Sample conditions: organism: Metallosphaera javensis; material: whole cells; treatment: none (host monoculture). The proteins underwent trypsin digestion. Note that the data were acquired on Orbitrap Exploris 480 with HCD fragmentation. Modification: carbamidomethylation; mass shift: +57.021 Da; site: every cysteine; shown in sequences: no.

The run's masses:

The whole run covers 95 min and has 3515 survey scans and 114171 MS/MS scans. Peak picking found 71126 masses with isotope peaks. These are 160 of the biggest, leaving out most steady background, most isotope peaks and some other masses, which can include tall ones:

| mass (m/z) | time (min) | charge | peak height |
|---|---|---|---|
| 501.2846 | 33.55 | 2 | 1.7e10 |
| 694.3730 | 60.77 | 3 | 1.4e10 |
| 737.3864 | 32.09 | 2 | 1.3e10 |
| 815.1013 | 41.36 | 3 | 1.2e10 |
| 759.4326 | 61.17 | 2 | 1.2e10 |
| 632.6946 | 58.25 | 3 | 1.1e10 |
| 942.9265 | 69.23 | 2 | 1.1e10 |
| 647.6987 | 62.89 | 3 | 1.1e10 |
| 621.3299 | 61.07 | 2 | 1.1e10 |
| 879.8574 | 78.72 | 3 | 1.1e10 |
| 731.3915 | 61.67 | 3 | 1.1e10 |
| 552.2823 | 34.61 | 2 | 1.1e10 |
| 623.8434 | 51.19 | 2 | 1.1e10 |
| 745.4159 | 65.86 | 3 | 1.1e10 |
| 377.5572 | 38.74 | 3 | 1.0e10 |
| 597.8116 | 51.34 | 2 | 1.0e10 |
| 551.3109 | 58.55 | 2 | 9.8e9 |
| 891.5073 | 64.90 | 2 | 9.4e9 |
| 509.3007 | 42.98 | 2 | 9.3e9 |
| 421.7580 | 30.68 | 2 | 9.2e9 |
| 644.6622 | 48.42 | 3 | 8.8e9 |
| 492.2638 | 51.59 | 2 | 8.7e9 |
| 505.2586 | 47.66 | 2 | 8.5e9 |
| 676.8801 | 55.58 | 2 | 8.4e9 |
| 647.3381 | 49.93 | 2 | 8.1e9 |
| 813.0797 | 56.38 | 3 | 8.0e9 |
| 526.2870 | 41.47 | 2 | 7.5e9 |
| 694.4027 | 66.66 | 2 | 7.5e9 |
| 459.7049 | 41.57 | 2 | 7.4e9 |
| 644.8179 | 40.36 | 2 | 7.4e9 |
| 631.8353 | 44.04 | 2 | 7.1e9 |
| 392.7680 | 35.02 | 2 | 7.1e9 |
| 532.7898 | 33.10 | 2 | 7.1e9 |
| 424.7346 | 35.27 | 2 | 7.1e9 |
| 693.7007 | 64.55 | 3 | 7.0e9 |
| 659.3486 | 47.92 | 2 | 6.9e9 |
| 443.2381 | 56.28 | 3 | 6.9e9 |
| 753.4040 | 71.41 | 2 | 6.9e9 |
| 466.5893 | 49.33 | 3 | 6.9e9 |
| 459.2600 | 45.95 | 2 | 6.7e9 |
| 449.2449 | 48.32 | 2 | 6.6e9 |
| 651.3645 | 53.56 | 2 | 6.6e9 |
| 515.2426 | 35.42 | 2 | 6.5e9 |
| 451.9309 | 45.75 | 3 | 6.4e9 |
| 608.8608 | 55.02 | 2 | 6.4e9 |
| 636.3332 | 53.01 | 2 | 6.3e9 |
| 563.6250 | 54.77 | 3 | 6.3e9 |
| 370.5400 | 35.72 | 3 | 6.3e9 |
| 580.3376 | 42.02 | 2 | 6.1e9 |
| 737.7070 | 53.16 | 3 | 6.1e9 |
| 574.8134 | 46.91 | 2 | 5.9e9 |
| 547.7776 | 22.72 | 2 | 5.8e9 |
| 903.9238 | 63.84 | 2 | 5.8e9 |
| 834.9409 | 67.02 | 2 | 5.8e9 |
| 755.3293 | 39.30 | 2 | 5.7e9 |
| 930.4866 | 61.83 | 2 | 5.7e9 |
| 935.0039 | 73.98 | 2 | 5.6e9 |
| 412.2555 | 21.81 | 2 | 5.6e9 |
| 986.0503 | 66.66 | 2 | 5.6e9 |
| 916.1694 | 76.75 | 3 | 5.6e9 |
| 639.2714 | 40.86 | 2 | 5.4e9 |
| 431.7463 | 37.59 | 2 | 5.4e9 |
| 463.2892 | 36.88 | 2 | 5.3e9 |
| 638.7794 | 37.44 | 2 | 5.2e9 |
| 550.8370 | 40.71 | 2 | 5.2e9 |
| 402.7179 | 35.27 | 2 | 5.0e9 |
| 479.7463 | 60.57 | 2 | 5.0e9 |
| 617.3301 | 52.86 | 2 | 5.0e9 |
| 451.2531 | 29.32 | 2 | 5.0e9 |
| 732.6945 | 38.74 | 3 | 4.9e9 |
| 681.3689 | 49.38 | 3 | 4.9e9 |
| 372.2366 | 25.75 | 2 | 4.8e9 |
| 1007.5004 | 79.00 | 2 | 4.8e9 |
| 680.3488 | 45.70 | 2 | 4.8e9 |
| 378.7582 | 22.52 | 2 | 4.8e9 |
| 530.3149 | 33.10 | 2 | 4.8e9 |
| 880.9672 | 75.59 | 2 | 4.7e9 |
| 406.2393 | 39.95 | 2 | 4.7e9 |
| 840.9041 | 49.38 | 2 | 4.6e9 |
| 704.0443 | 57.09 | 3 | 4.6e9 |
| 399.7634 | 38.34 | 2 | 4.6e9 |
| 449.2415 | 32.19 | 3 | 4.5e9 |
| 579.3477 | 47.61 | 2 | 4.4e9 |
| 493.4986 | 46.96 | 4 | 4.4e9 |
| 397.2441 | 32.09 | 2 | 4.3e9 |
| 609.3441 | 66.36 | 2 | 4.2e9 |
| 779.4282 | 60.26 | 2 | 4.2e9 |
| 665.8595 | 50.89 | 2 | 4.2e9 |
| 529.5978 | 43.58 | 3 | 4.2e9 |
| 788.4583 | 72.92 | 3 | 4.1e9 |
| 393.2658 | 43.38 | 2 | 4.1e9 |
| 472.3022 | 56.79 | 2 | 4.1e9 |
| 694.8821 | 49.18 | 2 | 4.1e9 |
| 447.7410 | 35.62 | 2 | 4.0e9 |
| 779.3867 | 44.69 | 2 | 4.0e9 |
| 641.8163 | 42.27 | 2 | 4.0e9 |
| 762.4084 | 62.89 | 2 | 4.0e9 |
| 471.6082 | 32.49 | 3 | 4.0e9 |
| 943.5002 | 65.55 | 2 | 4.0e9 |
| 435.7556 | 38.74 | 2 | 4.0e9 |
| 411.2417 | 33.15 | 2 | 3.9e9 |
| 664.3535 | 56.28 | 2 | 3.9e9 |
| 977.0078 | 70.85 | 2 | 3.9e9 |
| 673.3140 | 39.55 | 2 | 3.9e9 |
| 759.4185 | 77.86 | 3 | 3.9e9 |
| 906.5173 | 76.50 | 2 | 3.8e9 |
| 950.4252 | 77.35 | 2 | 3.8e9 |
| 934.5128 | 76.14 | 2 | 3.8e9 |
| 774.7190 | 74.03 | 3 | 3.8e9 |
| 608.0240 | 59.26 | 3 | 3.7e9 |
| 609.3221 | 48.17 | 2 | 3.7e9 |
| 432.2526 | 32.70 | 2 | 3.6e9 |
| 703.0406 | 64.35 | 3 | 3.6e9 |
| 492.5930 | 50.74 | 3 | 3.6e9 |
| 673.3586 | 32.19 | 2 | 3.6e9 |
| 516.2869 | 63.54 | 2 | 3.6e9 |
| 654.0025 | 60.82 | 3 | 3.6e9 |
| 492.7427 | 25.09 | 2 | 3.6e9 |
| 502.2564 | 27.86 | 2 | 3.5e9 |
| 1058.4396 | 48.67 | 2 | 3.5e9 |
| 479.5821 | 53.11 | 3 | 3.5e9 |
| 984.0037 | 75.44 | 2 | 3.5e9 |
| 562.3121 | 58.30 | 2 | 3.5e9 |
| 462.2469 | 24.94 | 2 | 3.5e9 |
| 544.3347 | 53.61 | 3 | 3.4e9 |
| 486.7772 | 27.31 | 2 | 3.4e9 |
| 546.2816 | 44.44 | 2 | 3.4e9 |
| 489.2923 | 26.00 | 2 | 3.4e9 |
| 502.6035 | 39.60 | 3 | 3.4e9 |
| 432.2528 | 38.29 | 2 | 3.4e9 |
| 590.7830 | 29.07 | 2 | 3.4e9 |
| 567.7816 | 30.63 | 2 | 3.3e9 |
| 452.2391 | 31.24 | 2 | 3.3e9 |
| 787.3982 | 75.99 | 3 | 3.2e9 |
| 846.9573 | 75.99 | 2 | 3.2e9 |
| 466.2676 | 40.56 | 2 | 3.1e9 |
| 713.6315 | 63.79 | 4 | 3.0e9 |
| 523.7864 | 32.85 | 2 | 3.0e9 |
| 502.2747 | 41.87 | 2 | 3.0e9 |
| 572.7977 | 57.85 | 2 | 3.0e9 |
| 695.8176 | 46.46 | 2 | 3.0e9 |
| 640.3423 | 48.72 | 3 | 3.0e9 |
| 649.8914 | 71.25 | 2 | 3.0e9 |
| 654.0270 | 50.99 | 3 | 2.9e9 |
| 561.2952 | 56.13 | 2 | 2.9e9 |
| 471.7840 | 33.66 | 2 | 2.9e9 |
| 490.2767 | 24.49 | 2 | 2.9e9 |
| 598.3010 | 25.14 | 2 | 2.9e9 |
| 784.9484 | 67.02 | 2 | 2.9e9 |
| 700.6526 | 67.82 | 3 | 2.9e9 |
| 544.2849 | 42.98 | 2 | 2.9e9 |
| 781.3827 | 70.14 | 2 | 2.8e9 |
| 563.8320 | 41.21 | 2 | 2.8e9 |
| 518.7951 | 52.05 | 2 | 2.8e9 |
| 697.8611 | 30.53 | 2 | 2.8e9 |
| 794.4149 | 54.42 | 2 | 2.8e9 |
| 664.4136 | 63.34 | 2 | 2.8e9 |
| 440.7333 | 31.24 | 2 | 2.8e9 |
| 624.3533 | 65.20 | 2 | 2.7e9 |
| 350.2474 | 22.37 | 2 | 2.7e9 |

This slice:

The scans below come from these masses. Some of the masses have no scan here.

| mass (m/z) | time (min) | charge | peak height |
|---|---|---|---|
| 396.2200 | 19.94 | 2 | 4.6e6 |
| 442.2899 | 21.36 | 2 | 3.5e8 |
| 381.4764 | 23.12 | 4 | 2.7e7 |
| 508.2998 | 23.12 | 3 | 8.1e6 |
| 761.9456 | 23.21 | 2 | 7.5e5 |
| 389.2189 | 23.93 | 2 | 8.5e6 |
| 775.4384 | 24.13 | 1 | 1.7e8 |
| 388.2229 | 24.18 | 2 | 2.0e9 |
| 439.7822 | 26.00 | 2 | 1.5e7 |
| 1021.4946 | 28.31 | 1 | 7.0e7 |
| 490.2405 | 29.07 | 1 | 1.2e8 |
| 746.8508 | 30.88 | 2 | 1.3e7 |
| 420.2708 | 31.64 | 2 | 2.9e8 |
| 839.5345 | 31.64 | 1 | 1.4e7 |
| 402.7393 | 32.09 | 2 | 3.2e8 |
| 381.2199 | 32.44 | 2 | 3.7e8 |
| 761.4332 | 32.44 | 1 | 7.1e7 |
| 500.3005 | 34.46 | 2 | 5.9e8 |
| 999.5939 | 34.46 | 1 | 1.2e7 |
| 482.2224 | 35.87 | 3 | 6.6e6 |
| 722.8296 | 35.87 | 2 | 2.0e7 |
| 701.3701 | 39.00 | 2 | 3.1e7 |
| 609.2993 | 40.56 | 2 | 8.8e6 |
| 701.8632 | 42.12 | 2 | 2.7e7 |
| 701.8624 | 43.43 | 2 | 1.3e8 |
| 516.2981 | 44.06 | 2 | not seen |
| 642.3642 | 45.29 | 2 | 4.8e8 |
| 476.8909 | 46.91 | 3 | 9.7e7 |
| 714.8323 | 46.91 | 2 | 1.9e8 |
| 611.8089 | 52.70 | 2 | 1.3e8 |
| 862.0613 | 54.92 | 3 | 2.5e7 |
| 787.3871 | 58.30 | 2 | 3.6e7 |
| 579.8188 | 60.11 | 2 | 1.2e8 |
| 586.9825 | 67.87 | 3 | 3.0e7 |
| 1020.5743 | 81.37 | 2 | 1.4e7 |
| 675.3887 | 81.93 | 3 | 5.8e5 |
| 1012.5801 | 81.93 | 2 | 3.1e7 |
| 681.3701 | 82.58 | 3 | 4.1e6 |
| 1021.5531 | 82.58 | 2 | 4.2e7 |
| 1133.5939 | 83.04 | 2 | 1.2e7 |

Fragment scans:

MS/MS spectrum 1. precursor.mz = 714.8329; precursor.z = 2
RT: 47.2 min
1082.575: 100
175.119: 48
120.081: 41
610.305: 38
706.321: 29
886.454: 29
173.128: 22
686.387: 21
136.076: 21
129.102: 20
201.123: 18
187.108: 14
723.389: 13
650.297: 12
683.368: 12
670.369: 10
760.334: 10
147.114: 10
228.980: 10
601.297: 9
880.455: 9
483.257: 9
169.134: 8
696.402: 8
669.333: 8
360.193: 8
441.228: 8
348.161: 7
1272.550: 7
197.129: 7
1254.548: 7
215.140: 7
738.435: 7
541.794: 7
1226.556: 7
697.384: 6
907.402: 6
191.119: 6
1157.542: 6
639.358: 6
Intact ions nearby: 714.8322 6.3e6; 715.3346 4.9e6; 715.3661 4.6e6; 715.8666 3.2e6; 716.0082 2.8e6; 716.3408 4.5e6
Ion assignments:
y_1: 175.12
y_5: 669.33
y_9: 1157.54
y_10: 1272.55
b_6: 760.33
b_7: 907.40
b_10: 1254.55
a_10: 1226.56
prec-NH3^2: 706.32
imm(F): 120.08
Top hit: RDEMVEFFAER
Confidence: 99%

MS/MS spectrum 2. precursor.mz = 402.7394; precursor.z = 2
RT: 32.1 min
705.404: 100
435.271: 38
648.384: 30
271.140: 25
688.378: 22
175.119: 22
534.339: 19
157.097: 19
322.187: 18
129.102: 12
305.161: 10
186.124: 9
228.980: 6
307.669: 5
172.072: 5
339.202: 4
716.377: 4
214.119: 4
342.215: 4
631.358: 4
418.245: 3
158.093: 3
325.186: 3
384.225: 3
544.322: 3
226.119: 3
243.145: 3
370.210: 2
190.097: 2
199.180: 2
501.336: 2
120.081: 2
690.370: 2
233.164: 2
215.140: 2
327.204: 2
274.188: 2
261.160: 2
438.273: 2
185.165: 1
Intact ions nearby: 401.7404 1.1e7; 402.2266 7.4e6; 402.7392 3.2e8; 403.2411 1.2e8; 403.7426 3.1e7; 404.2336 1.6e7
Ion assignments:
y_1: 175.12
y_2: 322.19
y_3: 435.27
y_4: 534.34
y_5: 648.38
y_6: 705.40
b_2: 157.10
b_3: 271.14
b_4: 370.21
y_1-NH3: 158.09
y_2-NH3: 305.16
y_3-NH3: 418.25
y_5-NH3: 631.36
y_6-NH3: 688.38
a_2: 129.10
a_3: 243.15
a_4: 342.22
internal GN: 172.07
internal NV-CO: 186.12
internal NV: 214.12
internal IF-CO: 233.16
internal IF: 261.16
internal NVI: 327.20
internal GNVI: 384.23
imm(F): 120.08
Top hit: VGNVIFR
Confidence: 99%

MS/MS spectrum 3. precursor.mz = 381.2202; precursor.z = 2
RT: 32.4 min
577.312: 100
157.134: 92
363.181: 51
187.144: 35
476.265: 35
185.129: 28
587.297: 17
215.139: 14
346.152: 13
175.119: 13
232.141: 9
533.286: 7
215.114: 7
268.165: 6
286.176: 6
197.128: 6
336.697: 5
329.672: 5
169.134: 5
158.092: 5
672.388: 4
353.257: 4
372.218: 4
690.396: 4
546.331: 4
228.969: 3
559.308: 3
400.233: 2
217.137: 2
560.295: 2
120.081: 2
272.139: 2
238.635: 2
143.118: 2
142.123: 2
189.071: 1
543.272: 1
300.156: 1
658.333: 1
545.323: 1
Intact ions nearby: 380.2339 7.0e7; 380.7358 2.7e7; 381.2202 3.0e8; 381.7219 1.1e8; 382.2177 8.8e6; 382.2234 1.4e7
Ion assignments:
y_1: 175.12
y_2: 232.14
y_3: 363.18
y_4: 476.27
y_4^2: 238.64
y_5: 577.31
y_6: 690.40
b_2: 185.13
b_3: 286.18
y_1-NH3: 158.09
y_2-NH3: 215.11
y_3-NH3: 346.15
y_6-H2O: 672.39
y_6-H2O^2: 336.70
b_3-H2O: 268.17
a_2: 157.13
prec-H2O^2: 372.22
internal LT-CO: 187.14
internal MG: 189.07
internal LT-H2O: 197.13
internal LT: 215.14
Top hit: ALTIMGR
Confidence: 99%

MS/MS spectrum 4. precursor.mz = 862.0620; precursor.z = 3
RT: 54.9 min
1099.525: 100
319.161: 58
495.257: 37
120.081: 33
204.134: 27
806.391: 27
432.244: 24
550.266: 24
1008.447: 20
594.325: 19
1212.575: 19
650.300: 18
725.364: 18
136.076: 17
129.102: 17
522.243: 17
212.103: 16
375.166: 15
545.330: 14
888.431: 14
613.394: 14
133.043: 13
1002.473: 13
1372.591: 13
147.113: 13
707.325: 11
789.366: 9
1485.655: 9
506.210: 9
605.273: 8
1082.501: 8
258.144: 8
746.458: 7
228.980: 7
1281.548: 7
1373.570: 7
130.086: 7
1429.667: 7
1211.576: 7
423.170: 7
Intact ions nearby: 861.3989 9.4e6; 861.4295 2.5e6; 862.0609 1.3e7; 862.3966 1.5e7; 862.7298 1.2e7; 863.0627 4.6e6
Ion assignments:
y_1: 147.11
y_4: 495.26
y_5: 594.33
y_6: 725.36
y_7: 888.43
y_8: 1002.47
y_9: 1099.53
y_9^2: 550.27
y_12: 1429.67
b_4: 423.17
b_5: 522.24
b_6: 650.30
b_7: 707.33
b_8: 806.39
b_10: 1008.45
b_14: 1485.66
y_1-H2O: 129.10
y_1-NH3: 130.09
y_2-NH3: 258.14
y_9-NH3: 1082.50
b_8-NH3: 789.37
internal PN: 212.10
internal PNY: 375.17
internal PNYM: 506.21
internal PNYMV: 605.27
imm(F): 120.08
imm(C(cam)): 133.04
imm(Y): 136.08
Top hit: GHNNVQGVSDFGCLPNYMVGYQK
Confidence: 99%

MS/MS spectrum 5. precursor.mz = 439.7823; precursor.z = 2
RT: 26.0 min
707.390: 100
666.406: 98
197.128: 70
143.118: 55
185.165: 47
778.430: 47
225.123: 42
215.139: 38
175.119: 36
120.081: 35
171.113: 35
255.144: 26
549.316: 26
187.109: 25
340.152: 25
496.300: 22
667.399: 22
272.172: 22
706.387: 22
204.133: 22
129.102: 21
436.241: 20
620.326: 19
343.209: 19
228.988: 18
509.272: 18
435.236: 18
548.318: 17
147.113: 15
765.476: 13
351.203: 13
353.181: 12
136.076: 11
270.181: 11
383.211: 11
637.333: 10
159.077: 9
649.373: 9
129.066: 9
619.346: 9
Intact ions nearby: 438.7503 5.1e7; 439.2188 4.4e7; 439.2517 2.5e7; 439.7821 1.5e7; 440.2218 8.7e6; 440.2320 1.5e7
Ion assignments:
y_1: 175.12
y_3: 383.21
y_4: 496.30
y_6: 666.41
y_7: 765.48
b_3: 270.18
y_6-NH3: 649.37
a_2: 185.17
Top hit: IVGIIHAR
Confidence: 99%

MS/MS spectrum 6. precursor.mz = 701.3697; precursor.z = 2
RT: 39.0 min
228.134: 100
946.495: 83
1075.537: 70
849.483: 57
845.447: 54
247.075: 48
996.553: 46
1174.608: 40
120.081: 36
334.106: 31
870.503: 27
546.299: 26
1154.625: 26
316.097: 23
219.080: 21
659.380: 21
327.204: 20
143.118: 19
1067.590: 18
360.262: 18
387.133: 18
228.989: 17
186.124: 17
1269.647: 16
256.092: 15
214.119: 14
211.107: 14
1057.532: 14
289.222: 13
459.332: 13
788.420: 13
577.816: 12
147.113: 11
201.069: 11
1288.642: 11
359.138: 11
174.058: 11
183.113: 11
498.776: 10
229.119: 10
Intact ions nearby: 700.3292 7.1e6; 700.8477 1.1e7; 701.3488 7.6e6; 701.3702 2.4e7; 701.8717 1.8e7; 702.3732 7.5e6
Ion assignments:
y_5: 546.30
y_6: 659.38
y_7: 788.42
y_8: 845.45
y_9: 946.50
y_10: 1075.54
y_11: 1174.61
y_12: 1288.64
b_2: 228.13
b_3: 327.20
y_10-H2O: 1057.53
b_2-NH3: 211.11
internal NV-CO: 186.12
internal NV: 214.12
internal VE: 229.12
Top hit: INVETGEITVNGR
Confidence: 99%

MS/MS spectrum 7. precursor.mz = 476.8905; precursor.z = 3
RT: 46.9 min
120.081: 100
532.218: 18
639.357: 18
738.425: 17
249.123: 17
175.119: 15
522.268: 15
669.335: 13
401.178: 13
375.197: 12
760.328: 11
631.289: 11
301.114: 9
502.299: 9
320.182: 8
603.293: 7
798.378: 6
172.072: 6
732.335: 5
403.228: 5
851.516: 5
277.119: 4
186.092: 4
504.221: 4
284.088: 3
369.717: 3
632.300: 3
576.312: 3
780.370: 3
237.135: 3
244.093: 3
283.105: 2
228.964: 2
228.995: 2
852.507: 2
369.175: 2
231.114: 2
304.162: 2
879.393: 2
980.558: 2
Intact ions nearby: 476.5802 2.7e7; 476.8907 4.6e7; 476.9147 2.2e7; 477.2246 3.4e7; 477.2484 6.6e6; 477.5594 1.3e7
The same neutral mass as scan 1, in a different charge state and at about the same time. Recurring here: that scan's b_6, y_1 and y_5.
Ion assignments:
y_1: 175.12
y_2: 304.16
y_3: 375.20
y_4: 522.27
y_5: 669.34
y_6: 798.38
b_3: 401.18
b_4: 532.22
b_5: 631.29
b_6: 760.33
y_6-H2O: 780.37
a_4: 504.22
a_5: 603.29
a_6: 732.34
internal MV: 231.11
internal EF-CO: 249.12
internal EF: 277.12
imm(F): 120.08
Top hit: RDEMVEFFAER
Confidence: 99%

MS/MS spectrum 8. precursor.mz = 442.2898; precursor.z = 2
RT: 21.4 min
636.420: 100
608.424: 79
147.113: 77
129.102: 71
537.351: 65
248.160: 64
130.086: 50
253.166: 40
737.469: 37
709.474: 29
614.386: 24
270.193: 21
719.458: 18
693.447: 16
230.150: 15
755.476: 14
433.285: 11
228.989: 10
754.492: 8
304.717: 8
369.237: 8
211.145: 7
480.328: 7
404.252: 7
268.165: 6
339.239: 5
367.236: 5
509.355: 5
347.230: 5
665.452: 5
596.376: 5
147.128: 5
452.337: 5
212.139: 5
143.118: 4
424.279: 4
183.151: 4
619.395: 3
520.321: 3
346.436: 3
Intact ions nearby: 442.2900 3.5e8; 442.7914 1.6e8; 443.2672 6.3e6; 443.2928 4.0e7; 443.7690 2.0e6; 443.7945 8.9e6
Ion assignments:
y_1: 147.11
y_2: 248.16
y_3: 347.23
y_4: 404.25
y_6: 614.39
b_2: 270.19
b_4: 480.33
b_5: 537.35
b_6: 636.42
b_7: 737.47
b_7^2: 369.24
y_1-H2O: 129.10
y_1-NH3: 130.09
y_2-H2O: 230.15
y_6-H2O: 596.38
b_2-NH3: 253.17
b_5-NH3: 520.32
b_6-NH3: 619.40
b_7-H2O: 719.46
a_4: 452.34
a_5: 509.36
a_6: 608.42
a_7: 709.47
prec-H2O^2: 433.29
internal PI-CO: 183.15
internal PI: 211.15
internal PIG: 268.17
internal PIGV: 367.24
Top hit: LRPIGVTK
Confidence: 99%

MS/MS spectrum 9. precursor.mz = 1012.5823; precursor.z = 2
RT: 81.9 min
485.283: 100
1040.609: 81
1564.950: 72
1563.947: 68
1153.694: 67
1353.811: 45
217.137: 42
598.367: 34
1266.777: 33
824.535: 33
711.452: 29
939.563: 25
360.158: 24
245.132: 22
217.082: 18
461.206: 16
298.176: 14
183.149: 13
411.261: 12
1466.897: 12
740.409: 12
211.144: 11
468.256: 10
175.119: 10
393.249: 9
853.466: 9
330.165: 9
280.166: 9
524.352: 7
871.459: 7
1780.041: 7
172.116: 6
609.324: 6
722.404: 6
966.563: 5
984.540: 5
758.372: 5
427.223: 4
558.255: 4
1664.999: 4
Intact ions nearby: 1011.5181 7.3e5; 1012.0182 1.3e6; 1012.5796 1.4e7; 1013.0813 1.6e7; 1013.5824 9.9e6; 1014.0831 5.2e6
Ion assignments:
y_1: 175.12
y_4: 485.28
y_5: 598.37
y_6: 711.45
y_7: 824.54
y_8: 939.56
y_9: 1040.61
y_10: 1153.69
y_11: 1266.78
y_12: 1353.81
y_13: 1466.90
y_14: 1563.95
y_15: 1665.00
b_2: 245.13
b_3: 360.16
b_4: 461.21
b_5: 558.26
b_7: 758.37
b_8: 871.46
b_9: 984.54
y_4-NH3: 468.26
a_2: 217.14
internal PL-CO: 183.15
internal PL: 211.14
internal DT: 217.08
internal PLS-H2O: 280.17
internal PLS: 298.18
internal LDT: 330.17
internal PLSL: 411.26
y_14 isotope: 1564.95
Top hit: MLDTPLSLITDILLPNVR
Confidence: 90%

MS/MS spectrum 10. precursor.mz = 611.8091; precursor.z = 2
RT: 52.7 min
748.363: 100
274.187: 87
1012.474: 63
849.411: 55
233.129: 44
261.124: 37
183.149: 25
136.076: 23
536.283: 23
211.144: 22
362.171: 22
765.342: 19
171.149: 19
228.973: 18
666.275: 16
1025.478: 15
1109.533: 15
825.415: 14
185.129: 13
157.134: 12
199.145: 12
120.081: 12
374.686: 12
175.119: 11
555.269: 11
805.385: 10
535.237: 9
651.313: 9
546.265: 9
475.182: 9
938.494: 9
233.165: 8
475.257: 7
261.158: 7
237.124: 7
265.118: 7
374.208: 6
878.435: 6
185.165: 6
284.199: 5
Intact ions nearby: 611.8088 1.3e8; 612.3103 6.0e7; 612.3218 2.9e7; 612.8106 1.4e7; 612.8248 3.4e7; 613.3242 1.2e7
Ion assignments:
y_1: 175.12
y_2: 274.19
y_4: 536.28
y_5: 651.31
y_6: 748.36
y_6^2: 374.69
y_7: 849.41
y_8: 1012.47
y_9: 1109.53
y_9^2: 555.27
b_2: 211.14
b_3: 374.21
b_4: 475.26
y_9-H2O^2: 546.27
a_2: 183.15
internal PY-CO: 233.13
internal YT-CO: 237.12
internal PY: 261.12
internal YT: 265.12
internal PYT: 362.17
internal PDFD: 475.18
imm(F): 120.08
imm(Y): 136.08
Top hit: LPYTPDFDVR
Confidence: 99%
Likely co-fragmented peptide: VVFLVMSGDEK [z=2] - b_2 199.15, y_5 535.24, y_6 666.28, y_7 765.34, y_8 878.44

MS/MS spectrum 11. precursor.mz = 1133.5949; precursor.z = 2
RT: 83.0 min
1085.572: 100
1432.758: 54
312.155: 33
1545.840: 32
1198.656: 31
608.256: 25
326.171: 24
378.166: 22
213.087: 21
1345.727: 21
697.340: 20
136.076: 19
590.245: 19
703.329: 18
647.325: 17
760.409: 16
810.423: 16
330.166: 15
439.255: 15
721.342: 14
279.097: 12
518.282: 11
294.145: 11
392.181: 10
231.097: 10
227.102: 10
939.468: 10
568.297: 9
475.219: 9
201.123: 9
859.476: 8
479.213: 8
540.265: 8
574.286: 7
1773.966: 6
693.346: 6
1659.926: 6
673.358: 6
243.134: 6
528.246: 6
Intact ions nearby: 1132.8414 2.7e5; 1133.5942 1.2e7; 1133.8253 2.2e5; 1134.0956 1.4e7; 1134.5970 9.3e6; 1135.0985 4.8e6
Ion assignments:
y_4: 518.28
y_5: 647.33
y_6: 760.41
y_7: 859.48
y_9: 1085.57
y_10: 1198.66
y_11: 1345.73
y_12: 1432.76
y_13: 1545.84
y_15: 1773.97
b_2: 231.10
b_3: 330.17
b_5: 608.26
b_6: 721.34
b_2-H2O: 213.09
b_3-H2O: 312.16
b_4-H2O: 475.22
b_5-H2O: 590.25
b_6-H2O: 703.33
a_6: 693.35
internal TV: 201.12
internal PE: 227.10
internal IE: 243.13
internal YD: 279.10
internal PEV: 326.17
internal VYD: 378.17
internal YDI: 392.18
internal IPEV: 439.26
internal TVYD: 479.21
internal PEVIE: 568.30
internal PEVIEE: 697.34
imm(Y): 136.08
Top hit: ETVYDIISFIPEVIEELEK
Confidence: 99%

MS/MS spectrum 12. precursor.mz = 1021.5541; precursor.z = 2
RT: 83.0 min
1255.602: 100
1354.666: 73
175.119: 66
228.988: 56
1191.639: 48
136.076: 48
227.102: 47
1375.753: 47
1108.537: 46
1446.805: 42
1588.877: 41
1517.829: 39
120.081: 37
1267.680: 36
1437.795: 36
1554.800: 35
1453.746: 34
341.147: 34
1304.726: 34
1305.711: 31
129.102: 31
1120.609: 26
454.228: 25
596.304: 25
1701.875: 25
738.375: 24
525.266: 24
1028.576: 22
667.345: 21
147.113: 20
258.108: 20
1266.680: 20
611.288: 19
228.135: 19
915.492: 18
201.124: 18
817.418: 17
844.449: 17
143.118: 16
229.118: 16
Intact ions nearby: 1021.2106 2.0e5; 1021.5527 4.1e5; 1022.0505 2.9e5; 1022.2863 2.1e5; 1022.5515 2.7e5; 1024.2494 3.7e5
Ion assignments:
y_1: 175.12
y_7: 844.45
y_8: 915.49
y_9: 1028.58
y_10: 1191.64
y_11: 1304.73
y_12: 1375.75
y_13: 1446.81
y_14: 1517.83
y_15: 1588.88
b_4: 341.15
b_5: 454.23
b_6: 525.27
b_7: 596.30
b_8: 667.35
b_9: 738.38
internal LN: 228.14
imm(Y): 136.08
Top hit: DPAGLAAAAIYIAALLNEER
Confidence: 99%

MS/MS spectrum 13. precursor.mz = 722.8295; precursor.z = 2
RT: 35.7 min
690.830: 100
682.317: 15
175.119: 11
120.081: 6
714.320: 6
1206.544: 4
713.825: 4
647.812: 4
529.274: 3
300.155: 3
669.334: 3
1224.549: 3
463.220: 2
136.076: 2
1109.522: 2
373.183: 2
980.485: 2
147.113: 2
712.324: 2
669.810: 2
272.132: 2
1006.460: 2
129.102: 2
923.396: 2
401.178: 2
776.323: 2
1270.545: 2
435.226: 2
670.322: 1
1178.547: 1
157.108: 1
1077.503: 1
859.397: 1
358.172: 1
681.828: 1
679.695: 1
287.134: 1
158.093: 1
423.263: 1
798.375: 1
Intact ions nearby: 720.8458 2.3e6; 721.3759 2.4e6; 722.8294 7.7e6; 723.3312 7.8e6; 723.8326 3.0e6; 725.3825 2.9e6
Compared with scan 1, this peptide measures about 15.99 Da heavier. Shared peaks include that scan's y_1 and y_5. Moved by the same mass: that scan's b_6 to 776.32, b_7 to 923.40, b_10 to 1270.55.
Ion assignments:
y_1: 175.12
y_5: 669.33
y_6: 798.38
b_2: 272.13
b_3: 401.18
b_6: 776.32
b_7: 923.40
b_10: 1270.55
y_1-H2O: 157.11
y_1-NH3: 158.09
y_2-NH3: 287.13
y_3-NH3: 358.17
y_8-CH4SO: 980.49
y_9-CH4SO: 1109.52
y_10-CH4SO: 1224.55
b_6-CH4SO: 712.32
b_7-CH4SO: 859.40
b_8-CH4SO: 1006.46
b_9-CH4SO: 1077.50
b_10-CH4SO: 1206.54
a_3: 373.18
prec-CH4SO^2: 690.83
prec-H2O^2: 713.83
prec-NH3^2: 714.32
imm(F): 120.08
Top hit: RDEM(+15.99)VEFFAER
Confidence: 99%

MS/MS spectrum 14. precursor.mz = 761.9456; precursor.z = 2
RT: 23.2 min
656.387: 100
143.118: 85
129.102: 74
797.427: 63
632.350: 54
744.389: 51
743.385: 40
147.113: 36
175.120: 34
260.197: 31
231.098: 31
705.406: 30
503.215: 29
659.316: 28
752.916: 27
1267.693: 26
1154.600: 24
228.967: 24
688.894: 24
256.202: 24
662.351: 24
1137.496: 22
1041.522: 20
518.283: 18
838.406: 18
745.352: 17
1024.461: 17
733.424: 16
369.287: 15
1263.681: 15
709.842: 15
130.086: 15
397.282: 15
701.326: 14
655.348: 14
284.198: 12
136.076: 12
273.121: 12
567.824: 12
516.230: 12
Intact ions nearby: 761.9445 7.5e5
Ion assignments:
y_1: 147.11
y_2: 260.20
y_4: 518.28
y_5: 655.35
y_8: 1041.52
y_9: 1154.60
y_10: 1267.69
y_11^2: 705.41
b_2: 256.20
b_3: 369.29
b_10^2: 632.35
b_11^2: 688.89
y_1-H2O: 129.10
y_1-NH3: 130.09
Top hit: LK(+14.02)ILKEEHEELK
Confidence: 90%

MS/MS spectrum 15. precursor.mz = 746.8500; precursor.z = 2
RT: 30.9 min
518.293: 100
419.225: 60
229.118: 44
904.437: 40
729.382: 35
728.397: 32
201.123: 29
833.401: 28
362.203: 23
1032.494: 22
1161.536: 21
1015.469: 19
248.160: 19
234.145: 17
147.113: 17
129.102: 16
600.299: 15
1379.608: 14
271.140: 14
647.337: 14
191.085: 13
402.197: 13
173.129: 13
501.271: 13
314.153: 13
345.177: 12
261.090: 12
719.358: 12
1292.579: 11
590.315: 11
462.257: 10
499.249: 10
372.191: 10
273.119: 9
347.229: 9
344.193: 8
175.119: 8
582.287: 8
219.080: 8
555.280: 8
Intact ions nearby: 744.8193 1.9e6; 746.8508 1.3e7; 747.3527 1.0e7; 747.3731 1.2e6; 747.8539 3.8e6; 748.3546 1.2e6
Ion assignments: no ion series assigned
Top hit: unknown

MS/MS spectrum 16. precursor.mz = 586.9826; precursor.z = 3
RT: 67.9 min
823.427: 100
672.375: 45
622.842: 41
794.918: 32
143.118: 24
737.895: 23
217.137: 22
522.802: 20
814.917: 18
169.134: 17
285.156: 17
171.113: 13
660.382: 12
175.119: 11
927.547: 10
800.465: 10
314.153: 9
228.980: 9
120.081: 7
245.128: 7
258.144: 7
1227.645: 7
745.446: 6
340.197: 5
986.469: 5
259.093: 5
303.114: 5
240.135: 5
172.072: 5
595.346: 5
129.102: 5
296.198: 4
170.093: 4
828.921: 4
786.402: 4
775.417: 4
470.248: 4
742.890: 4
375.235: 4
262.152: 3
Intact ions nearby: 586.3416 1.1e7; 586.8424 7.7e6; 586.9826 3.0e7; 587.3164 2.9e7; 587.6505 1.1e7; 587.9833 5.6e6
Ion assignments:
y_1: 175.12
y_2: 262.15
y_3: 375.24
y_5: 660.38
y_6: 775.42
y_8^2: 522.80
y_10^2: 622.84
y_11^2: 672.38
y_12^2: 737.90
y_13^2: 794.92
y_14^2: 823.43
b_2: 171.11
b_3: 285.16
y_2-NH3: 245.13
y_10-NH3: 1227.65
y_13-NH3^2: 786.40
y_14-NH3^2: 814.92
a_2: 143.12
internal GN: 172.07
internal GNM: 303.11
Top hit: IGNMVAELRDWVISR
Confidence: 99%

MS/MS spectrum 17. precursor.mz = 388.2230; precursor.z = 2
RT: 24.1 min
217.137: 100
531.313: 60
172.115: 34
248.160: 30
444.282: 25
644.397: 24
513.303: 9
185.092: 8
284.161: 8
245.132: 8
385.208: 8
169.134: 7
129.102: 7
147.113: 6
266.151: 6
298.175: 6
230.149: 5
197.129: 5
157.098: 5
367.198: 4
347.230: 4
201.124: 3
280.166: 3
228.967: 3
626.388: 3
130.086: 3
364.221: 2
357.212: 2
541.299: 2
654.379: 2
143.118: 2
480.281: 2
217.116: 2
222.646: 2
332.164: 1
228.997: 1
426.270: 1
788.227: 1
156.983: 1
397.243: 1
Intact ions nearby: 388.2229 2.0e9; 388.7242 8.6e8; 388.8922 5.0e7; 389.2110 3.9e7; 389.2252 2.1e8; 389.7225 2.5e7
Ion assignments:
y_1: 147.11
y_2: 248.16
y_3: 347.23
y_4: 444.28
y_4^2: 222.65
y_5: 531.31
y_6: 644.40
b_2: 245.13
b_3: 332.16
y_1-H2O: 129.10
y_1-NH3: 130.09
y_2-H2O: 230.15
y_4-H2O: 426.27
y_5-H2O: 513.30
y_6-H2O: 626.39
a_2: 217.14
internal SP-CO: 157.10
internal PV-CO: 169.13
internal SP: 185.09
internal PV: 197.13
internal IS: 201.12
internal SPV-H2O: 266.15
internal ISP-H2O: 280.17
internal SPV: 284.16
internal ISP: 298.18
internal SPVT: 385.21
internal ISPV: 397.24
Top hit: MISPVTK
Confidence: 99%

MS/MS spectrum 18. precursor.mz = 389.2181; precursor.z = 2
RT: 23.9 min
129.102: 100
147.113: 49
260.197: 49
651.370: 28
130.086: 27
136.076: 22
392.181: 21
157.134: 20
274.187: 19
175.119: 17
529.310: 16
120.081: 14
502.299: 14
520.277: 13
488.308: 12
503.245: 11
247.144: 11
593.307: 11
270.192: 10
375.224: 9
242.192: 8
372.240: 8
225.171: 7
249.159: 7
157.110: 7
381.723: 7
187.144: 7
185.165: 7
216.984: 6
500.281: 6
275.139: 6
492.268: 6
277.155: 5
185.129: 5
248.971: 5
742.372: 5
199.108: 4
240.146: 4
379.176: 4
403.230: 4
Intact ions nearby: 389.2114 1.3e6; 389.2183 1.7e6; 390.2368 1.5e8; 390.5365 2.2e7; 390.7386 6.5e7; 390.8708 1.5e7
Compared with scan 3, this peptide measures about 16.00 Da heavier. The peaks in common include scan 3's b_2 and y_1. Shifted by that mass: that scan's y_3 to 379.18, y_5 to 593.31.
Ion assignments:
y_1: 175.12
y_3: 379.18
y_5: 593.31
b_2: 185.13
y_1-H2O: 157.11
y_5-CH4SO: 529.31
a_2: 157.13
Top hit: ALTIM(+15.99)GR
Confidence: 90%

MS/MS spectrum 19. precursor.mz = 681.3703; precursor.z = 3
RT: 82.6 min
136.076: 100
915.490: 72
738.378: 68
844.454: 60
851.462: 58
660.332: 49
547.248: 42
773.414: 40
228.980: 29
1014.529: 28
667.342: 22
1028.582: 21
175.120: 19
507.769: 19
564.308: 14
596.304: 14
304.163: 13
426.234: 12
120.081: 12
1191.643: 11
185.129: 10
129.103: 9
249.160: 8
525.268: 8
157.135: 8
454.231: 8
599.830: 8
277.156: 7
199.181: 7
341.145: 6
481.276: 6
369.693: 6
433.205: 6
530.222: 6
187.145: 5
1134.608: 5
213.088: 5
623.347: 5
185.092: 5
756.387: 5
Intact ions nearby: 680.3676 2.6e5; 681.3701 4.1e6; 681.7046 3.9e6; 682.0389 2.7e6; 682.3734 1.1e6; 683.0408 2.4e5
The same neutral mass as scan 12, in a different charge state and at about the same time. Shared peaks include scan 12's b_7, b_8, b_9, y_1, y_7, y_8, y_9 and y_10.
Ion assignments:
y_1: 175.12
y_2: 304.16
y_3: 433.21
y_4: 547.25
y_5: 660.33
y_6: 773.41
y_7: 844.45
y_8: 915.49
y_9: 1028.58
y_10: 1191.64
b_2: 213.09
b_4: 341.15
b_5: 454.23
b_6: 525.27
b_7: 596.30
b_8: 667.34
b_9: 738.38
b_10: 851.46
b_11: 1014.53
y_4-NH3: 530.22
y_6-NH3: 756.39
a_2: 185.09
a_5: 426.23
internal LA-CO: 157.14
internal LA: 185.13
internal IY-CO: 249.16
internal IY: 277.16
internal PAGLAA: 481.28
imm(Y): 136.08
Top hit: DPAGLAAAAIYIAALLNEER
Confidence: 98%

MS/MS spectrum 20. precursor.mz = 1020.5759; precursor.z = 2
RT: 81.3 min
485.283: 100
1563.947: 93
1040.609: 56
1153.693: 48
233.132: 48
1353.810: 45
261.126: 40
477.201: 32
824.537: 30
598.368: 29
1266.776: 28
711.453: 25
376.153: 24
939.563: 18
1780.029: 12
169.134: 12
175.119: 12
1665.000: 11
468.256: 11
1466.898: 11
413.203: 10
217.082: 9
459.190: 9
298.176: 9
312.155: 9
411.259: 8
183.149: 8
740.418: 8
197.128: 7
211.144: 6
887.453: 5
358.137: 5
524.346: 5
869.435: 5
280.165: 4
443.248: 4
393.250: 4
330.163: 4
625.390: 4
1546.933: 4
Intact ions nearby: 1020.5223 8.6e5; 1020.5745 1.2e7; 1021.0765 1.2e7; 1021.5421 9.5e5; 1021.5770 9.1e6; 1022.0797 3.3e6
Compared with scan 9, the neutral mass is about 15.99 Da heavier. The peaks in common include that scan's y_8, y_9, y_10, y_11, y_12, y_13, y_14 and y_15. Shifted by that mass: that scan's b_2 to 261.13, b_3 to 376.15, b_4 to 477.20, b_8 to 887.45.
Ion assignments:
y_1: 175.12
y_4: 485.28
y_5: 598.37
y_6: 711.45
y_7: 824.54
y_8: 939.56
y_9: 1040.61
y_10: 1153.69
y_11: 1266.78
y_12: 1353.81
y_13: 1466.90
y_14: 1563.95
y_15: 1665.00
y_16: 1780.03
b_2: 261.13
b_3: 376.15
b_4: 477.20
b_8: 887.45
y_4-NH3: 468.26
y_14-NH3: 1546.93
b_2-CH4SO: 197.13
b_3-CH4SO: 312.16
b_4-CH4SO: 413.20
b_4-H2O: 459.19
b_8-H2O: 869.44
a_2: 233.13
internal PL-CO: 183.15
internal PL: 211.14
internal DT: 217.08
internal PLS-H2O: 280.17
internal PLS: 298.18
internal LDT: 330.16
internal PLSL: 411.26
internal LITD: 443.25
internal PLSLI: 524.35
internal PLSLIT: 625.39
Top hit: M(+15.99)LDTPLSLITDILLPNVR
Confidence: 99%

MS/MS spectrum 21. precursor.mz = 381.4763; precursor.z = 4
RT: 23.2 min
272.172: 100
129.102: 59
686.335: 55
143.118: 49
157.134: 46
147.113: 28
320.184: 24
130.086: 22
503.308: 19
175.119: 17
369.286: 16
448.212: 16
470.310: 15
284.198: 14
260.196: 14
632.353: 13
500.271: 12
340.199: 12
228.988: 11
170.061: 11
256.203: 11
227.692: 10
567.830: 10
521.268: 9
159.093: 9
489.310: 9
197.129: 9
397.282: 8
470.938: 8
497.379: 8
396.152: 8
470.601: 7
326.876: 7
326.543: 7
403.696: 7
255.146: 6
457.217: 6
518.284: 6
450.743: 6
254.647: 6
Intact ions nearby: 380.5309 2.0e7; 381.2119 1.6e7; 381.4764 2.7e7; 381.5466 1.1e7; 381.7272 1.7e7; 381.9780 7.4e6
Same neutral mass as scan 14, in a different charge state and at about the same time. Recurring here: scan 14's b_2, b_3, b_10^2, y_1, y_2 and y_4.
Ion assignments:
y_1: 147.11
y_2: 260.20
y_4: 518.28
y_7^2: 457.22
y_8^2: 521.27
y_11^3: 470.60
b_2: 256.20
b_3: 369.29
b_8^2: 503.31
b_9^2: 567.83
b_10^2: 632.35
y_1-H2O: 129.10
y_1-NH3: 130.09
y_4-H2O: 500.27
y_7-H2O^2: 448.21
internal EEH: 396.15
internal K(+14.02)ILK: 497.38
y_11^3 isotope: 470.94
Top hit: LK(+14.02)ILKEEHEELK
Confidence: 85%

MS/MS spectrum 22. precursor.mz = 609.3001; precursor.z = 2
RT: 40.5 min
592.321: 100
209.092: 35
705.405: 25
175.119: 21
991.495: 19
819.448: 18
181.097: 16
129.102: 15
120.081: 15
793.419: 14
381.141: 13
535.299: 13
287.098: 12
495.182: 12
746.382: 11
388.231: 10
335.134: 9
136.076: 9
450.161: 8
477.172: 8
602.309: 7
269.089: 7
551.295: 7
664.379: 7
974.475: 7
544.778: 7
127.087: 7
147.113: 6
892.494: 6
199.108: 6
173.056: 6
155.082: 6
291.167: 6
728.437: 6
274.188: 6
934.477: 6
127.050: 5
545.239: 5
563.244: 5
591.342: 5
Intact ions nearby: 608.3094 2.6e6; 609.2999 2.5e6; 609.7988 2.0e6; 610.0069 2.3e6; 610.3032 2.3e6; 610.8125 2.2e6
Ion assignments:
y_1: 175.12
y_2: 274.19
y_3: 388.23
y_4: 535.30
y_5: 592.32
y_6: 705.41
y_7: 819.45
y_8: 934.48
y_9: 991.50
y_10^2: 544.78
y_9-NH3: 974.48
b_2-H2O: 209.09
b_4-H2O: 381.14
b_5-H2O: 495.18
a_2: 199.11
internal PG-CO: 127.09
internal PG: 155.08
internal GD: 173.06
internal GDN: 287.10
imm(F): 120.08
Top hit: EPGDNIGFNVR
Confidence: 99%

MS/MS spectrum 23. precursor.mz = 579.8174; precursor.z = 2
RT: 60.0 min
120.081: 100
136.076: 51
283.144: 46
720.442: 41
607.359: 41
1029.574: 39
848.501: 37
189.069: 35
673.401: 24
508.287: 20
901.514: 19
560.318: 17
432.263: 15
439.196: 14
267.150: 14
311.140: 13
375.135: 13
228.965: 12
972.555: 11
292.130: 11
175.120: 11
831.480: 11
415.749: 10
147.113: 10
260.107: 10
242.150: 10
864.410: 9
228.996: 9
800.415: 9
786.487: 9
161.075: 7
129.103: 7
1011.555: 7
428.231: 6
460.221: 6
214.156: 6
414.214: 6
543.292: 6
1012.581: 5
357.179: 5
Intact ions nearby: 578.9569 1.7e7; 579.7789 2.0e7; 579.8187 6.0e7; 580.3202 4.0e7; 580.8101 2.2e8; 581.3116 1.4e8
Ion assignments:
y_1: 175.12
y_4: 508.29
y_5: 607.36
y_6: 720.44
y_7: 848.50
y_8: 1011.56
b_2: 311.14
b_3: 439.20
y_7-NH3: 831.48
y_7-H2O^2: 415.75
a_2: 283.14
internal QI-CO: 214.16
internal QI: 242.15
internal YQ: 292.13
imm(F): 120.08
imm(Y): 136.08
Top hit: FYQIVSVFR
Confidence: 99%

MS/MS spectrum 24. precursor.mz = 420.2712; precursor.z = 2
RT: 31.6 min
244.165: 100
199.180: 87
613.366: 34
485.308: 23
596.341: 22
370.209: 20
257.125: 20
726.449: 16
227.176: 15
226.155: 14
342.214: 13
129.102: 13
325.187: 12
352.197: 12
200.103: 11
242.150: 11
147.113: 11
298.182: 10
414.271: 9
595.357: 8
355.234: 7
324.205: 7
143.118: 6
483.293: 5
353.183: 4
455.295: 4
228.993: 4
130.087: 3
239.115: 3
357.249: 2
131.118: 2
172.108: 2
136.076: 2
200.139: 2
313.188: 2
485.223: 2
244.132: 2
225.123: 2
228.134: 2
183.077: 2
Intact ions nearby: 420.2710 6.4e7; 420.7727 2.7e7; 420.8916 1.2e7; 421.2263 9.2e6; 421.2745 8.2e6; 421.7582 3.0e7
Ion assignments:
y_1: 147.11
y_2: 244.17
y_3: 357.25
y_4: 414.27
y_5: 485.31
y_6: 613.37
y_7: 726.45
b_2: 227.18
b_3: 355.23
b_5: 483.29
y_1-H2O: 129.10
y_1-NH3: 130.09
y_2-H2O: 226.16
y_6-NH3: 596.34
a_2: 199.18
a_5: 455.30
internal QA-CO: 172.11
internal QA: 200.10
internal LQ: 242.15
internal QAG: 257.13
internal LQA: 313.19
internal LQAG: 370.21
Top hit: LLQAGIPK
Confidence: 99%

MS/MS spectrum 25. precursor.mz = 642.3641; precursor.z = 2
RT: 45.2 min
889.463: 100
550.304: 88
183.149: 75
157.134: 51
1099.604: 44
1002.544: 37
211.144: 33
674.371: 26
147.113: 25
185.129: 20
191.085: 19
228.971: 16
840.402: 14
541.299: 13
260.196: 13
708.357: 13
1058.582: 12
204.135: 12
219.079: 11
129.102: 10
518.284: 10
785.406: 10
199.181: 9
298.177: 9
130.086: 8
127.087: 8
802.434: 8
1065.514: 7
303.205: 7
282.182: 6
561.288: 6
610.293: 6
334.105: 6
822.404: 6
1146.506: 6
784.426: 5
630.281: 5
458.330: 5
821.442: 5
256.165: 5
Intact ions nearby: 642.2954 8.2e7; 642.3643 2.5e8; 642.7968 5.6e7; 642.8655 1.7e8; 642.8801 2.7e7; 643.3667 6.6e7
Ion assignments:
y_1: 147.11
y_2: 260.20
y_4: 518.28
y_6: 674.37
y_7: 802.43
y_8: 889.46
y_9: 1002.54
y_10: 1099.60
y_10^2: 550.30
b_2: 185.13
b_3: 282.18
y_1-H2O: 129.10
y_1-NH3: 130.09
y_7-H2O: 784.43
y_7-NH3: 785.41
y_10-H2O^2: 541.30
a_2: 157.13
internal LP-CO: 183.15
internal LP: 211.14
internal PLS: 298.18
Top hit: ALPLSQGVEEIK
Confidence: 99%

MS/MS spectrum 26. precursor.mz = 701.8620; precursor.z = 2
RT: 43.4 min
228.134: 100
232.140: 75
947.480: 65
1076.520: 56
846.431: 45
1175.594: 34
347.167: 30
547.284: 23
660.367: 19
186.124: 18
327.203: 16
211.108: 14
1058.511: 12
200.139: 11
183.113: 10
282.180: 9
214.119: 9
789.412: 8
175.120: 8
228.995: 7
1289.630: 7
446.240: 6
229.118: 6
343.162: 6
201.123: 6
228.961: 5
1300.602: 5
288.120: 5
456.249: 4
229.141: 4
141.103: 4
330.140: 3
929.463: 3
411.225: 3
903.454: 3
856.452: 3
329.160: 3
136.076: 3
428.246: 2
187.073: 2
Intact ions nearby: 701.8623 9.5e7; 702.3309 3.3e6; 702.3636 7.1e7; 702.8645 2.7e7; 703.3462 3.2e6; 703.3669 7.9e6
Relative to scan 6, the neutral mass is about 0.98 Da heavier. The peaks in common include scan 6's b_2 and b_3. Shifted by that mass: that scan's y_5 to 547.28, y_6 to 660.37, y_7 to 789.41, y_8 to 846.43, y_9 to 947.48.
Ion assignments:
y_1: 175.12
y_2: 232.14
y_3: 347.17
y_4: 446.24
y_5: 547.28
y_6: 660.37
y_7: 789.41
y_8: 846.43
y_9: 947.48
y_10: 1076.52
y_11: 1175.59
y_12: 1289.63
b_2: 228.13
b_3: 327.20
b_4: 456.25
y_3-NH3: 330.14
y_9-H2O: 929.46
y_10-H2O: 1058.51
b_2-NH3: 211.11
a_2: 200.14
internal TV-H2O: 183.11
internal NV-CO: 186.12
internal GE: 187.07
internal TV: 201.12
internal NV: 214.12
internal VE: 229.12
internal ETG: 288.12
internal NVE: 343.16
Top hit: INVETGEITVN(+0.98)GR
Confidence: 99%

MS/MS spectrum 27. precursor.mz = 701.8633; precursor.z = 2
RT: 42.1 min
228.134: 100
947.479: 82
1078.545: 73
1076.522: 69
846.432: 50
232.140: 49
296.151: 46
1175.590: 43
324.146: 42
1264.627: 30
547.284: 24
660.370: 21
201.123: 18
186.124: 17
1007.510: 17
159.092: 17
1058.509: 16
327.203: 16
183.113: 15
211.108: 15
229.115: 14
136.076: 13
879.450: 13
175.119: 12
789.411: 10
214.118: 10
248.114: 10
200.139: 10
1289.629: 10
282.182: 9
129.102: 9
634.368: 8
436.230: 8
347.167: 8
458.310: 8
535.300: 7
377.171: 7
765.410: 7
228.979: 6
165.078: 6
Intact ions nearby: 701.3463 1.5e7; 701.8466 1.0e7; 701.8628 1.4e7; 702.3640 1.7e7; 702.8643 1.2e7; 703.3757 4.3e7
Same precursor as scan 26. Recurring here: that scan's y_5, y_6, y_7, y_8, y_9, y_10, y_11 and y_12.
Ion assignments:
y_1: 175.12
y_2: 232.14
y_3: 347.17
y_5: 547.28
y_6: 660.37
y_7: 789.41
y_8: 846.43
y_9: 947.48
y_10: 1076.52
y_11: 1175.59
y_12: 1289.63
b_2: 228.13
b_3: 327.20
y_10-H2O: 1058.51
b_2-NH3: 211.11
a_2: 200.14
internal TV-H2O: 183.11
internal NV-CO: 186.12
internal TV: 201.12
internal NV: 214.12
Top hit: INVETGEITVN(+0.98)GR
Confidence: 99%

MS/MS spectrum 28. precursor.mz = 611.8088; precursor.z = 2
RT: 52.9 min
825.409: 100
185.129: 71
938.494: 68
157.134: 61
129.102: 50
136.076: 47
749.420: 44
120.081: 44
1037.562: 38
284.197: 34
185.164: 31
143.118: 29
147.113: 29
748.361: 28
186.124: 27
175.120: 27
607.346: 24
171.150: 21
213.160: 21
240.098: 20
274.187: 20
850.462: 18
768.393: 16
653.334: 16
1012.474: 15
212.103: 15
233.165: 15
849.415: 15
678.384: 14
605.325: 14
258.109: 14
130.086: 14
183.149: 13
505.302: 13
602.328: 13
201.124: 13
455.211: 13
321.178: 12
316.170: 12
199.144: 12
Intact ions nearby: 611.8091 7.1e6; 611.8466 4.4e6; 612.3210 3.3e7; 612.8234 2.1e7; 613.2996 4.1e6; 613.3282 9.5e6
Same precursor as scan 10 and at about the same time. Recurring here: scan 10's y_1, y_2, y_6, y_7 and y_8.
Ion assignments:
y_1: 175.12
y_2: 274.19
y_6: 748.36
y_7: 849.42
y_8: 1012.47
a_2: 183.15
imm(F): 120.08
imm(Y): 136.08
Top hit: LPYTPDFDVR
Confidence: 99%

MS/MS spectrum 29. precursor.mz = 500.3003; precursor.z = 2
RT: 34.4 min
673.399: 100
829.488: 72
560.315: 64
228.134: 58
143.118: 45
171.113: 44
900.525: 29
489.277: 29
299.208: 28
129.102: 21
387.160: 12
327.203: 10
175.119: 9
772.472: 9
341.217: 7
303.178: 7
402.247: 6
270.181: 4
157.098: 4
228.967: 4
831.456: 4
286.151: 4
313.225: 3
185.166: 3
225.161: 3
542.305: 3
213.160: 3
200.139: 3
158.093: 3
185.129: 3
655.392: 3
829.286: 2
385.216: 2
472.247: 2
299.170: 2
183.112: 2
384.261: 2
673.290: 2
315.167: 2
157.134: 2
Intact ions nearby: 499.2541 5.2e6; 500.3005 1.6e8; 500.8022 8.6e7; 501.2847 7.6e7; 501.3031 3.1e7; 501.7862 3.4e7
Ion assignments:
y_1: 175.12
y_3: 303.18
y_4: 402.25
y_5: 489.28
y_6: 560.32
y_7: 673.40
y_8: 772.47
y_9: 829.49
y_10: 900.53
b_2: 171.11
b_3: 228.13
b_4: 327.20
y_1-NH3: 158.09
y_3-NH3: 286.15
y_4-NH3: 385.22
y_5-NH3: 472.25
y_6-H2O: 542.31
y_7-H2O: 655.39
a_2: 143.12
a_3: 200.14
a_4: 299.21
internal GV-CO: 129.10
internal GV: 157.10
internal LA-CO: 157.13
internal LA: 185.13
internal VL-CO: 185.17
internal VL: 213.16
internal GVL: 270.18
internal ASVG: 315.17
internal AGVL: 341.22
Top hit: VAGVLASVGAR
Confidence: 99%

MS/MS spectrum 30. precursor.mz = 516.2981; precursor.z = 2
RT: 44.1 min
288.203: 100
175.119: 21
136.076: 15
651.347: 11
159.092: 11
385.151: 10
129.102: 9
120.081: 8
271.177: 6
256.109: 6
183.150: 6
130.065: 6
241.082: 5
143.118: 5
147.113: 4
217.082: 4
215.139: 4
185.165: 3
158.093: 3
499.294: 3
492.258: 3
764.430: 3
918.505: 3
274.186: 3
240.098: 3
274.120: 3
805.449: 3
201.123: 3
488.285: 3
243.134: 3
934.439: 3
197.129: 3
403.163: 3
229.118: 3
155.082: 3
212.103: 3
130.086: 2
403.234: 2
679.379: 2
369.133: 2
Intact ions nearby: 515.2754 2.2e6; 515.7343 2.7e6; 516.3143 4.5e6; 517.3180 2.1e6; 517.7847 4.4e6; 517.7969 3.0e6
Ion assignments:
y_1: 175.12
y_4: 488.29
y_5: 651.35
y_6: 764.43
y_8: 918.51
y_1-NH3: 158.09
a_2: 143.12
imm(Y): 136.08
Top hit: LGPIYVVDR
Confidence: 99%

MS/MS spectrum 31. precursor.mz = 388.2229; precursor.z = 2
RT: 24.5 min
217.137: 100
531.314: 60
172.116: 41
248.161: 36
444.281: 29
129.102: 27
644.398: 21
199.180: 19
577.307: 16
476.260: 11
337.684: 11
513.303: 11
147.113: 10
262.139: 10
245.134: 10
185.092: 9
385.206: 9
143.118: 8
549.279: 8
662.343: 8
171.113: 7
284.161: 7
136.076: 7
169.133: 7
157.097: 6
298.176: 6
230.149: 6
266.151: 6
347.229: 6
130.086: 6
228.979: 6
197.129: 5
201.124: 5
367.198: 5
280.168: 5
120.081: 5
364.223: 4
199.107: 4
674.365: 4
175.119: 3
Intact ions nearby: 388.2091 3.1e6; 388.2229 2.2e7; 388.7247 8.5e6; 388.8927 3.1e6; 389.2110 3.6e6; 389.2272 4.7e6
Same precursor as scan 17 and at about the same time. Recurring here: that scan's b_2, y_1, y_2, y_3, y_4, y_5 and y_6.
Ion assignments:
y_1: 147.11
y_2: 248.16
y_3: 347.23
y_4: 444.28
y_5: 531.31
y_6: 644.40
b_2: 245.13
y_1-H2O: 129.10
y_1-NH3: 130.09
y_2-H2O: 230.15
y_5-H2O: 513.30
a_2: 217.14
internal SP-CO: 157.10
internal PV-CO: 169.13
internal SP: 185.09
internal PV: 197.13
internal IS: 201.12
internal SPV-H2O: 266.15
internal ISP-H2O: 280.17
internal SPV: 284.16
internal ISP: 298.18
internal SPVT: 385.21
Top hit: MISPVTK
Confidence: 99%

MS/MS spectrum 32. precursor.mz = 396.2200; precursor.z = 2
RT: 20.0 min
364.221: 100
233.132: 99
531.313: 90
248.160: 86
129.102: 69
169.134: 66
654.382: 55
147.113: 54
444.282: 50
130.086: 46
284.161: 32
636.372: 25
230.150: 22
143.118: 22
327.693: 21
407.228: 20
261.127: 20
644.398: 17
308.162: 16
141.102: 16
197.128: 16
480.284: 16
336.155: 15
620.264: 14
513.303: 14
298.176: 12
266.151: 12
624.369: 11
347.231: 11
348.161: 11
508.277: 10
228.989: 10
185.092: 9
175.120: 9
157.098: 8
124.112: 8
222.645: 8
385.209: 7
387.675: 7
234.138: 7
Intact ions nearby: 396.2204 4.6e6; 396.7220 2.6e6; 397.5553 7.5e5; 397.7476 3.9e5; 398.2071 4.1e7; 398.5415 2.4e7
Against scan 17, the neutral mass is about 15.99 Da heavier. Recurring here: scan 17's y_1, y_2, y_3, y_4, y_4^2, y_5 and y_6. Moved by the same mass: that scan's b_2 to 261.13, b_3 to 348.16.
Ion assignments:
y_1: 147.11
y_2: 248.16
y_3: 347.23
y_4: 444.28
y_4^2: 222.65
y_5: 531.31
y_6: 644.40
b_2: 261.13
b_3: 348.16
y_1-H2O: 129.10
y_1-NH3: 130.09
y_2-H2O: 230.15
y_5-H2O: 513.30
b_2-CH4SO: 197.13
b_3-CH4SO: 284.16
b_5-CH4SO: 480.28
a_2: 233.13
prec-CH4SO^2: 364.22
internal SP-CO: 157.10
internal SP: 185.09
internal ISP: 298.18
internal SPVT: 385.21
Top hit: M(+15.99)ISPVTK
Confidence: 99%

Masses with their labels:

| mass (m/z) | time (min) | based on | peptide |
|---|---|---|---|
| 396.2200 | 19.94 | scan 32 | M(+15.99)ISPVTK |
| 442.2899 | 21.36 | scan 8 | LRPIGVTK |
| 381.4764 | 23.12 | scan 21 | LK(+14.02)ILKEEHEELK |
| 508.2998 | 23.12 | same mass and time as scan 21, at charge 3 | LK(+14.02)ILKEEHEELK |
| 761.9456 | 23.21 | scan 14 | LK(+14.02)ILKEEHEELK |
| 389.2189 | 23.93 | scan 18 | ALTIM(+15.99)GR |
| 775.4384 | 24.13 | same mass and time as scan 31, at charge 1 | MISPVTK |
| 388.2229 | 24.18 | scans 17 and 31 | MISPVTK |
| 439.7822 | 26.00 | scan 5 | IVGIIHAR |
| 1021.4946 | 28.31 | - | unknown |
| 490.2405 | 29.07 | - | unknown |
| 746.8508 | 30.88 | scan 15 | unknown |
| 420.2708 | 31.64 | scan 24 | LLQAGIPK |
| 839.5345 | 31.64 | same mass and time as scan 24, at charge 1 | LLQAGIPK |
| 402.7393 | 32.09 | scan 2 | VGNVIFR |
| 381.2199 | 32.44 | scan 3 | ALTIMGR |
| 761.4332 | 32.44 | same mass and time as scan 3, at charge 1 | ALTIMGR |
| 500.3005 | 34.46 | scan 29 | VAGVLASVGAR |
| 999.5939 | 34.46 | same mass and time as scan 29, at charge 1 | VAGVLASVGAR |
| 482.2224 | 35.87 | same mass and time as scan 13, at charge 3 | RDEM(+15.99)VEFFAER |
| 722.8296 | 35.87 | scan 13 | RDEM(+15.99)VEFFAER |
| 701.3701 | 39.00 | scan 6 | INVETGEITVNGR |
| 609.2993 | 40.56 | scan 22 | EPGDNIGFNVR |
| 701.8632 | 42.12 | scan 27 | INVETGEITVN(+0.98)GR |
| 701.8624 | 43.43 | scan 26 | INVETGEITVN(+0.98)GR |
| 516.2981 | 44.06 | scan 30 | LGPIYVVDR |
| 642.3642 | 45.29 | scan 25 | ALPLSQGVEEIK |
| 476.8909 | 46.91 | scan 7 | RDEMVEFFAER |
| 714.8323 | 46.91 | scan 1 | RDEMVEFFAER |
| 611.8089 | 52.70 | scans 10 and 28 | LPYTPDFDVR |
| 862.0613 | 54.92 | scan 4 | GHNNVQGVSDFGCLPNYMVGYQK |
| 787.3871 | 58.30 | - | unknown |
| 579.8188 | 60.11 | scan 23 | FYQIVSVFR |
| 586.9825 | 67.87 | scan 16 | IGNMVAELRDWVISR |
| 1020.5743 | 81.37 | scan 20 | M(+15.99)LDTPLSLITDILLPNVR |
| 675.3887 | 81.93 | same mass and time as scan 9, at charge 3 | MLDTPLSLITDILLPNVR |
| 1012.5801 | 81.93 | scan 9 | MLDTPLSLITDILLPNVR |
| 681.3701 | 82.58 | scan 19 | DPAGLAAAAIYIAALLNEER |
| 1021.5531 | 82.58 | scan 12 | DPAGLAAAAIYIAALLNEER |
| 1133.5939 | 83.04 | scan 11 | ETVYDIISFIPEVIEELEK |